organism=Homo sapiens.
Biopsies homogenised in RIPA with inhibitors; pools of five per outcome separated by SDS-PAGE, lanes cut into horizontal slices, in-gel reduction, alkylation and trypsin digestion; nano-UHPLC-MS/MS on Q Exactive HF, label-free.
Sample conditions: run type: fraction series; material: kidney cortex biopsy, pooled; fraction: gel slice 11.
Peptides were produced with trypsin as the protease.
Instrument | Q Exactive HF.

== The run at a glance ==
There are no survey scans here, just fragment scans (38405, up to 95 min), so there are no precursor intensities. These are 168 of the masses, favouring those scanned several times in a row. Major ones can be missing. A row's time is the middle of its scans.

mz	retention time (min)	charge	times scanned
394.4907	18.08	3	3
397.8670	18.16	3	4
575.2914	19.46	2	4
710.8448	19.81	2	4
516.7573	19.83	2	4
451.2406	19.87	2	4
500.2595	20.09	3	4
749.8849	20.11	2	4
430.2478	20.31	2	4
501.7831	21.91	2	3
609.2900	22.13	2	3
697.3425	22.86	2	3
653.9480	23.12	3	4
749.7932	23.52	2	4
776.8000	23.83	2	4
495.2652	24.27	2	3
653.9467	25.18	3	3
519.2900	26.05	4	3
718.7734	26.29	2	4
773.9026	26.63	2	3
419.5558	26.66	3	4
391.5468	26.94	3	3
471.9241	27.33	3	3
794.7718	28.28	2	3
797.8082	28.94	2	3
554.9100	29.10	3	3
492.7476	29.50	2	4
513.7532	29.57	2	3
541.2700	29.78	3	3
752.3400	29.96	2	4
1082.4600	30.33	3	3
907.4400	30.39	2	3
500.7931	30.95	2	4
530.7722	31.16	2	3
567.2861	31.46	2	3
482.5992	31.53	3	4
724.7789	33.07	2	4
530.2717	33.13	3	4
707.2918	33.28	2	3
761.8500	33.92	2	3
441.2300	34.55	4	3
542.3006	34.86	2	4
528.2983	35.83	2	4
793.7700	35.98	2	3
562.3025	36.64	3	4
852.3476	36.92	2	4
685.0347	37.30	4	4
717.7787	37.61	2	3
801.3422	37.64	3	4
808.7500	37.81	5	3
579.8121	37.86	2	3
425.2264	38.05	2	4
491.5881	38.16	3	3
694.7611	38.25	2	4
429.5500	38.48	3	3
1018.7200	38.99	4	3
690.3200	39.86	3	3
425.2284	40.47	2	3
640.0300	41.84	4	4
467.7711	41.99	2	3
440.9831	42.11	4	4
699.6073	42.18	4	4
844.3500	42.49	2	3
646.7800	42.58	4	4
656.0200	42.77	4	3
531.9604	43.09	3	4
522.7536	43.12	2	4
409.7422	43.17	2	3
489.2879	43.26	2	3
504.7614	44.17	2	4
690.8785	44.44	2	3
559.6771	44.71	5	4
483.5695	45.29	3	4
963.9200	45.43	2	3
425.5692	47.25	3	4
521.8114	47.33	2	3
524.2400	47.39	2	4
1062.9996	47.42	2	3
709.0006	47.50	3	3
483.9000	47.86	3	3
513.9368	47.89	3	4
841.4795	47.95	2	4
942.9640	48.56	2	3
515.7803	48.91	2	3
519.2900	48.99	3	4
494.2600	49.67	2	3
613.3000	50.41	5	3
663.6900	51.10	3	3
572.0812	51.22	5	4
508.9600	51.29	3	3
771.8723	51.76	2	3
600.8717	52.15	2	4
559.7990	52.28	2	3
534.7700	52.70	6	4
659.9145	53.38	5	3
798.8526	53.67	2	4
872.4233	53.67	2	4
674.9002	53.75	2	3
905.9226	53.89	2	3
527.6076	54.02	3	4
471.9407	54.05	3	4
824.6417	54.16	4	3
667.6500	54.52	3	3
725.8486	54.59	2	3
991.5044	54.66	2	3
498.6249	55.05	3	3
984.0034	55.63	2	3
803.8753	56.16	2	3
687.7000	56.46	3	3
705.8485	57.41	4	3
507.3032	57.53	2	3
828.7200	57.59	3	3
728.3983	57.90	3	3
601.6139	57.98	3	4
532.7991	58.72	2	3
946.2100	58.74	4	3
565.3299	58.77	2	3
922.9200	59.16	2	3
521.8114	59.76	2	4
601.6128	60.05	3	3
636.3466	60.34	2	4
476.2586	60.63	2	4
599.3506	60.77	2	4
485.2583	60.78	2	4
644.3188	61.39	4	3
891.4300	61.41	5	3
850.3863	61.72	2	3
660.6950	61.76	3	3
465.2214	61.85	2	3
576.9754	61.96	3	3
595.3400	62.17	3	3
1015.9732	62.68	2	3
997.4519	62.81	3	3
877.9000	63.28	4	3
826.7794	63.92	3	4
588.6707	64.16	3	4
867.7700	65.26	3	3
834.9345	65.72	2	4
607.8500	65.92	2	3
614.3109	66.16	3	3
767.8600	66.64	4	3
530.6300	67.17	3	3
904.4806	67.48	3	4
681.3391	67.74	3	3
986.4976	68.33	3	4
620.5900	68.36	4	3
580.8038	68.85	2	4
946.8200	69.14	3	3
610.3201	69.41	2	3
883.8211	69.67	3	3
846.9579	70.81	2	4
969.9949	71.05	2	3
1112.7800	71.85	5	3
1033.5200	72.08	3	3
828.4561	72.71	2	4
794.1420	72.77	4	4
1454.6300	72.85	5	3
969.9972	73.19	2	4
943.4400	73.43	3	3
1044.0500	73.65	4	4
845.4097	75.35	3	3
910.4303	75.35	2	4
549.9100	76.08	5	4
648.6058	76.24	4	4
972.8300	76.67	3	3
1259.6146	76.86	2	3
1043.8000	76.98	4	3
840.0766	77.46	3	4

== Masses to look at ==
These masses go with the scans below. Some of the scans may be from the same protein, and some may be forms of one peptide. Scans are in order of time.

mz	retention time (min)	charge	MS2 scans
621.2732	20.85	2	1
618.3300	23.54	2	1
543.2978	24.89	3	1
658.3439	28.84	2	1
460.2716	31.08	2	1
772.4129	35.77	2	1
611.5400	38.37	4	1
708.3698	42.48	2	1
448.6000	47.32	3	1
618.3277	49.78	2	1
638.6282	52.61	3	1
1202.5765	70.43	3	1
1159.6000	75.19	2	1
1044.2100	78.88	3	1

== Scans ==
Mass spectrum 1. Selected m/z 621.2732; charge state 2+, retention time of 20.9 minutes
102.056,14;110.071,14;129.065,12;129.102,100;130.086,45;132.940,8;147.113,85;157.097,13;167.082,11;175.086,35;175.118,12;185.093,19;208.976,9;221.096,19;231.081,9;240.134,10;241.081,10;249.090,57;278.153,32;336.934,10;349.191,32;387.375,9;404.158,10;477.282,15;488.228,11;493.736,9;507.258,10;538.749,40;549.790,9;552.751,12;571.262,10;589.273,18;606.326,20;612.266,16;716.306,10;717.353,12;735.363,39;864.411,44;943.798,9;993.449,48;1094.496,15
Best hit: M[Oxidation]TEEEEKAMK, probability 0.99
Protein: Sodium/glucose cotransporter 1 (SLC5A1, P13866)
Fragment ions:
129.10: y1-H2O
147.11: y1
249.09: b2
993.45: y8
130.09: y1-NH3
864.41: y7
538.75: y9-H2O++
735.36: y6
349.19: y3
278.15: y2
606.33: y5
185.09: b2-CH4SO
221.10: a2
589.27: prec-CH4SO++
612.27: prec-H2O++
477.28: y4
1094.50: y9
102.06: E immonium
717.35: y6-H2O
488.23: y8-H2O++
231.08: b2-H2O

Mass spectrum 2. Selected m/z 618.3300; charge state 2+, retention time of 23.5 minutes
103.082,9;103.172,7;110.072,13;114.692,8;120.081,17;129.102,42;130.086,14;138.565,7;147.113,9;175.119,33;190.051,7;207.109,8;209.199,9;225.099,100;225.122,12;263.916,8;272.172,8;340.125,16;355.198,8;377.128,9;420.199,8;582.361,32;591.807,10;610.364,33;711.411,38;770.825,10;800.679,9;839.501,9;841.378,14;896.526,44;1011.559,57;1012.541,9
Best hit: SHDGKTPQLPR, probability 0.99
Protein: Myelin expression factor 2 (MYEF2, Q9P2K5)
Fragment ions:
225.10: b2
1011.56: y9
896.53: y8
711.41: y6
175.12: y1
610.36: y5
340.13: b3
110.07: H immonium
839.50: y7
272.17: y2

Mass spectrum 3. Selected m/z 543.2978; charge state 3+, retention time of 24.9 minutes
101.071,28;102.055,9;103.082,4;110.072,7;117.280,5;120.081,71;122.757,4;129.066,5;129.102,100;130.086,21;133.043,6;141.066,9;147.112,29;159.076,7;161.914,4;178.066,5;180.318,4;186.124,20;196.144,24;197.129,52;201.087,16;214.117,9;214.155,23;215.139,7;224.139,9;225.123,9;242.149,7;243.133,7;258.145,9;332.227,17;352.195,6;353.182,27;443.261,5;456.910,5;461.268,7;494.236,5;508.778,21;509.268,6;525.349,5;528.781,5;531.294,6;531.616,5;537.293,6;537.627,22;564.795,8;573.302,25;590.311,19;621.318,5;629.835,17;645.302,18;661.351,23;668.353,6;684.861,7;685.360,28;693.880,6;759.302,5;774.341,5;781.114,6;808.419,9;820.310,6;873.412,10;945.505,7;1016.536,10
Best hit: QLQLEAEEQRKQK, probability 0.99
Protein: Leucine-rich repeat-containing protein 47 (LRRC47, Q8N1G4)
Fragment ions:
129.10: y1-H2O
147.11: y1
685.36: y11-NH3++
101.07: a1
353.18: b3-NH3
573.30: y9++
214.16: a2
537.63: prec-NH3+++
508.78: y8++
130.09: y1-NH3
629.84: y10++
1016.54: y8
225.12: b2-NH3
102.06: E immonium
224.14: b2-H2O
258.15: y2-NH3
564.80: y9-NH3++
242.15: b2
945.51: y7
684.86: y11-H2O++
693.88: y11++
537.29: prec-H2O+++
352.20: b3-H2O
668.35: b11-H2O++
621.32: y10-NH3++
Likely also present: ADDKETC[Carbamidomethyl]FAEEGKK, charge 3, m/z 543.25; its peaks: y3 332.23, y4 461.27, y5 590.31, y6 661.35, y7 808.42, b7 820.31

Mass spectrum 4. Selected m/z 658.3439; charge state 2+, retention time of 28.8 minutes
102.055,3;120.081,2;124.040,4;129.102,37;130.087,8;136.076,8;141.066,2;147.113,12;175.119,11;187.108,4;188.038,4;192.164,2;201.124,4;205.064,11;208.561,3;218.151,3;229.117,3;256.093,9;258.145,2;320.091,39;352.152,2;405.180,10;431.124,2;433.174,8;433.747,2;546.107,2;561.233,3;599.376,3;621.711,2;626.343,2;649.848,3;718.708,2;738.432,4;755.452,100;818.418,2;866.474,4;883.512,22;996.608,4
Best hit: GM[Oxidation]DLQPGNALKR, probability 0.90
Protein: Leucine-rich repeat-containing protein 47 (LRRC47, Q8N1G4)
Fragment ions:
755.45: y7
320.09: b3
883.51: y8
175.12: y1
205.06: b2
405.18: a4
256.09: b3-CH4SO
433.17: b4
738.43: y7-NH3
201.12: int. DL-CO
561.23: b5
229.12: int. DL
626.34: prec-CH4SO++
433.75: y8-NH3++
141.07: b2-CH4SO

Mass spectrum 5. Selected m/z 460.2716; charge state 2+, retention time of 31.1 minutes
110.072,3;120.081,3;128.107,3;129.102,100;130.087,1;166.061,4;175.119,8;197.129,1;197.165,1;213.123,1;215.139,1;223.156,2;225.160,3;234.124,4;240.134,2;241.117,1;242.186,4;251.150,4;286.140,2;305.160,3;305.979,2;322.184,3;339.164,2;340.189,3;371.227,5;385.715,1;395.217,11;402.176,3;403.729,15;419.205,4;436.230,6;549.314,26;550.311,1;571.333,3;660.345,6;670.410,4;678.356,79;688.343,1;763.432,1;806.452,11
Best hit: LKEINFR, probability 0.99
Protein: Leucine-rich repeat-containing protein 47 (LRRC47, Q8N1G4)
Fragment ions:
678.36: y5
549.31: y4
403.73: y6++
395.22: y6-NH3++
806.45: y6
175.12: y1
660.35: y5-H2O
436.23: y3
371.23: b3
242.19: b2
419.21: y3-NH3
305.16: y2-NH3
120.08: F immonium
322.18: y2
225.16: b2-NH3

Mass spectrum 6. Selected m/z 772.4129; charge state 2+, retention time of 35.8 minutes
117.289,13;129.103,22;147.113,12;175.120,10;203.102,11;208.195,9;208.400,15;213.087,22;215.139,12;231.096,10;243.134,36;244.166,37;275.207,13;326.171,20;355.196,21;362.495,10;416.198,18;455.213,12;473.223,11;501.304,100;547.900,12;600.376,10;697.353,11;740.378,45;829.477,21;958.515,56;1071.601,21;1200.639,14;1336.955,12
Best hit: ETIEIETQVPEKK, probability 0.99
Protein: Sodium/glucose cotransporter 1 (SLC5A1, P13866)
Fragment ions:
501.30: y4
958.52: y8
243.13: int. IE
129.10: y1-H2O
213.09: b2-H2O
829.48: y7
355.20: int. PEK
1071.60: y9
326.17: b3-H2O
1200.64: y10
275.21: y2
455.21: b4-H2O
147.11: y1
215.14: int. TI
203.10: a2
473.22: b4
231.10: b2
600.38: y5

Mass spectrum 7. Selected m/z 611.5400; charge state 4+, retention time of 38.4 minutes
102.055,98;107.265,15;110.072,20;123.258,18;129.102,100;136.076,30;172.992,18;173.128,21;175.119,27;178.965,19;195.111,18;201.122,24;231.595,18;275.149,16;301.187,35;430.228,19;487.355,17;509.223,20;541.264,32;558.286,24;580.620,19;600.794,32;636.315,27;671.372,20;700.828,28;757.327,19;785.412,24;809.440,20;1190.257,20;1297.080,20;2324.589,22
Best hit: NSKEERIDLDAEEENIQEGPK, probability 0.90
Protein: Sodium/glucose cotransporter 1 (SLC5A1, P13866)
Fragment ions:
129.10: y1-H2O
102.06: E immonium
301.19: y3
600.79: b10++
541.26: y5-NH3
700.83: b12++
636.32: b11++
558.29: y5
785.41: y7
671.37: y6
430.23: y4

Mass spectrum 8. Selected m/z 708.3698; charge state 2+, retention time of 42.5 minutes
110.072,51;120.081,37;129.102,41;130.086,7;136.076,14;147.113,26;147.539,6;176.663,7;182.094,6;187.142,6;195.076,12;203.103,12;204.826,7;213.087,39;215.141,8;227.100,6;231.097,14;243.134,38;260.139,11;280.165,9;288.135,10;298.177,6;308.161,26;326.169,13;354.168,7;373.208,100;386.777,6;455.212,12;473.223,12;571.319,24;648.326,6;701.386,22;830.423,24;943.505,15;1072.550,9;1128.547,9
Relative to scan 6, this peptide measures about 128.09 Da lighter. Shared peaks include scan 6's b2, b4 and y1. Moved by the same mass: that scan's y4 to 373.21 (y3 here), y7 to 701.39 (y6 here), y8 to 830.42 (y7 here), y9 to 943.51 (y8 here), y10 to 1072.55 (y9 here).
Best hit: ETIEIETQVPEK, probability 0.99
Protein: Sodium/glucose cotransporter 1 (SLC5A1, P13866)
Fragment ions:
373.21: y3
129.10: y1-H2O
213.09: b2-H2O
243.13: int. IE
147.11: y1
830.42: y7
701.39: y6
943.51: y8
231.10: b2
326.17: b3-H2O
473.22: b4
455.21: b4-H2O
203.10: a2
1072.55: y9
215.14: int. TI
130.09: y1-NH3
187.14: int. TI-CO

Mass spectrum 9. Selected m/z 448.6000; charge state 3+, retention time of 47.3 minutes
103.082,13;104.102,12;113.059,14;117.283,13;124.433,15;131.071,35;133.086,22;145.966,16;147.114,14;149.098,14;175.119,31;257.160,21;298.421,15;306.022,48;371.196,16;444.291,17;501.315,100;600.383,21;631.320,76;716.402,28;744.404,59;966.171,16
Best hit: DVRPYIVGAVVR, probability 0.90
Protein: Leucine-rich repeat-containing protein 47 (LRRC47, Q8N1G4)
Fragment ions:
501.32: y5
631.32: b5
744.40: b6
175.12: y1
600.38: y6
257.16: y2-NH3
444.29: y4

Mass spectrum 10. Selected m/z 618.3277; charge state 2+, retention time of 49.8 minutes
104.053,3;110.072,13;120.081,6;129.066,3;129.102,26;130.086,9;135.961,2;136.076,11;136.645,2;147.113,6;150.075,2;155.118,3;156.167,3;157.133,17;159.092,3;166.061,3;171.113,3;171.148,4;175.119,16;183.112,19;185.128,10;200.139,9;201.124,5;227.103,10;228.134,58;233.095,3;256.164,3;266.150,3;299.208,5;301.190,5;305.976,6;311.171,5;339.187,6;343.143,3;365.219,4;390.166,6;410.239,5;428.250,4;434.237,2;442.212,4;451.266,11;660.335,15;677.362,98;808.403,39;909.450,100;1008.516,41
Best hit: AGVVTMPEYLR, probability 0.99
Protein: Sodium/glucose cotransporter 1 (SLC5A1, P13866)
Fragment ions:
909.45: y7
677.36: y5
228.13: b3
1008.52: y8
808.40: y6
183.11: int. VT-H2O
175.12: y1
660.34: y5-NH3
451.27: y3
136.08: Y immonium
227.10: int. PE
200.14: a3
339.19: y5++
390.17: int. PEY
201.12: int. VT
410.24: b5-H2O
428.25: b5
129.07: b2
256.16: int. GVV
104.05: M immonium
233.10: int. TM
434.24: y3-NH3

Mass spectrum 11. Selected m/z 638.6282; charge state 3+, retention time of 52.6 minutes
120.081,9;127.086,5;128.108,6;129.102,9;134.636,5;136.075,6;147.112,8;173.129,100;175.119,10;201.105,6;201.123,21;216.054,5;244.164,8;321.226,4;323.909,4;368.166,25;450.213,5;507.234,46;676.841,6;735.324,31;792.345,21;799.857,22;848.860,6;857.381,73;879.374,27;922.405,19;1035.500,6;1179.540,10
Best hit: SIDMDRGFLSGPMGSGMR, probability 0.99
Protein: Myelin expression factor 2 (MYEF2, Q9P2K5)
Fragment ions:
173.13: a2
857.38: y16++
507.23: y5
735.32: y7
879.37: y9
368.17: y7++
799.86: y15++
792.35: y8
201.12: b2
922.41: b8
175.12: y1
1179.54: b11
120.08: F immonium
848.86: y16-NH3++
1035.50: b9
676.84: y13++
450.21: y4

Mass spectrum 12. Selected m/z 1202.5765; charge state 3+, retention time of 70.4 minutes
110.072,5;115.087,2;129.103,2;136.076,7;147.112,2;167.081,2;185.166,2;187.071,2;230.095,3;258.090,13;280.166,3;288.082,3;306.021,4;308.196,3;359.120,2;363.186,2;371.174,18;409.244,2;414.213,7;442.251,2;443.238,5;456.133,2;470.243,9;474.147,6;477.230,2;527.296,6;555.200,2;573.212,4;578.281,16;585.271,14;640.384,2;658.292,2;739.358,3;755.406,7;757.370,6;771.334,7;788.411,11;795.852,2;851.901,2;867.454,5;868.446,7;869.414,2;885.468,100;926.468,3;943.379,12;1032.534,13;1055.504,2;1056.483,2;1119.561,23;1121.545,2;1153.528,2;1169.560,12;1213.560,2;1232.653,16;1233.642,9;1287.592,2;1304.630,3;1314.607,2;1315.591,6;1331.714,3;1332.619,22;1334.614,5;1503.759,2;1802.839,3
Best hit: YLHLLDGNENYPC[Carbamidomethyl]LVDADGDVISFPPITNSEK, probability 0.99
Protein: Leucine-rich repeat-containing protein 47 (LRRC47, Q8N1G4)
Fragment ions:
885.47: y8
1119.56: y10
1332.62: b11
371.17: int. PC[Carbamidomethyl]L
578.28: y5
1232.65: y11
585.27: int. PC[Carbamidomethyl]LVD
258.09: int. PC[Carbamidomethyl]
1032.53: y9
1169.56: b10
788.41: y7
470.24: int. PC[Carbamidomethyl]LV
868.45: y8-NH3
755.41: b6
136.08: Y immonium
414.21: b3
1315.59: b11-NH3
527.30: b4
443.24: y8++
867.45: y8-H2O
110.07: H immonium
230.10: int. PC[Carbamidomethyl]-CO
1331.71: y12
288.08: int. DGD
1304.63: a11
308.20: int. PPI
926.47: b8
409.24: int. PPIT
1314.61: b11-H2O
363.19: y3
477.23: y4
147.11: y1
187.07: int. DA
640.38: b5
1055.50: b9
359.12: int. DADG
658.29: b11-NH3++
1287.59: b23++
1503.76: y14
129.10: y1-H2O
851.90: b14++

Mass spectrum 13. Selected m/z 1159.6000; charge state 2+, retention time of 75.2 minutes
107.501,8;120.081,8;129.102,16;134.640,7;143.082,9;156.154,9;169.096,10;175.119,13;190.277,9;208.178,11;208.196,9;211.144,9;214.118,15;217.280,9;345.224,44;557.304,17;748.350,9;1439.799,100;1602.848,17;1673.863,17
Best hit: VGC[Carbamidomethyl]TNIAYPTLVVELMPN[Deamidated]GLR, probability 0.90
Protein: Sodium/glucose cotransporter 1 (SLC5A1, P13866)
Fragment ions:
1439.80: y13
345.22: y3
1602.85: y14
557.30: y5
129.10: a2
175.12: y1

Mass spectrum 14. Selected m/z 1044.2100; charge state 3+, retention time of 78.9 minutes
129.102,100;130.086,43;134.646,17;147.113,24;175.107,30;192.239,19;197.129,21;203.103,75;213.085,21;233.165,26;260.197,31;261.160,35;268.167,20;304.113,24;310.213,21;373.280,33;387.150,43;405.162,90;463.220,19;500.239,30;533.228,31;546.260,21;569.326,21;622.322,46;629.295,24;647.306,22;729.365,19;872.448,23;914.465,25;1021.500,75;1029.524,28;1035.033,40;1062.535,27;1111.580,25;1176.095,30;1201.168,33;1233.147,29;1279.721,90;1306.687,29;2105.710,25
Best hit: TTSDLFLEVTSATSLQ[Deamidated]IC[Carbamidomethyl]KDVM[Oxidation]DALILK isolated at M+1, probability 0.60 / TTSDLFLEVTSATSLQIC[Carbamidomethyl]KDVM[Oxidation]DALILK isolated at M+2, probability 0.30
A deamidated peptide is hard to tell from a heavier isotope of the unmodified one.
Protein: Leucine-rich repeat-containing protein 47 (LRRC47, Q8N1G4)
Fragment ions for the first candidate:
129.10: y1-H2O
405.16: b4
203.10: b2
130.09: y1-NH3
387.15: b4-H2O
373.28: y3
260.20: y2
175.11: a2
500.24: b5-H2O
1306.69: y23++
1233.15: y22++
1062.54: y19++
147.11: y1
304.11: int. TSD
647.31: b6-H2O
463.22: int. SDLF

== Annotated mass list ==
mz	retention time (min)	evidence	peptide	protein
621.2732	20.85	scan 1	M[Oxidation]TEEEEKAMK	SLC5A1
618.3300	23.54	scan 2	SHDGKTPQLPR	MYEF2
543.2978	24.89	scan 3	QLQLEAEEQRKQK	LRRC47
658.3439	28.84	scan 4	GM[Oxidation]DLQPGNALKR	LRRC47
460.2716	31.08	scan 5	LKEINFR	LRRC47
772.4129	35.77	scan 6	ETIEIETQVPEKK	SLC5A1
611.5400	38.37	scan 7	NSKEERIDLDAEEENIQEGPK	SLC5A1
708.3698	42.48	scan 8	ETIEIETQVPEK	SLC5A1
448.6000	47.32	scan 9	DVRPYIVGAVVR	LRRC47
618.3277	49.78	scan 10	AGVVTMPEYLR	SLC5A1
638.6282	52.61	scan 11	SIDMDRGFLSGPMGSGMR	MYEF2
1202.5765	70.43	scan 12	YLHLLDGNENYPC[Carbamidomethyl]LVDADGDVISFPPITNSEK	LRRC47
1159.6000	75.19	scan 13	VGC[Carbamidomethyl]TNIAYPTLVVELMPN[Deamidated]GLR	SLC5A1
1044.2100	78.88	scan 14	TTSDLFLEVTSATSLQ[Deamidated]IC[Carbamidomethyl]KDVM[Oxidation]DALILK isolated at M+1 (uncertain)	LRRC47

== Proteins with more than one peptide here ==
- Scans 1, 6, 7, 8, 10 and 13: 6 peptides of Sodium/glucose cotransporter 1 (SLC5A1, P13866). These scans cover residues 123-133, 359-379, 565-598 and 620-629 of its 664 residues.
- Scans 2 and 11: 2 peptides of Myelin expression factor 2 (MYEF2, Q9P2K5). These scans cover residues 319-329 and 498-515 of its 600 residues.
- Scans 3, 4, 5, 9, 12 and 14: 6 peptides of Leucine-rich repeat-containing protein 47 (LRRC47, Q8N1G4). These scans cover residues 227-233, 331-354, 415-427, 438-469 and 475-502 of its 583 residues.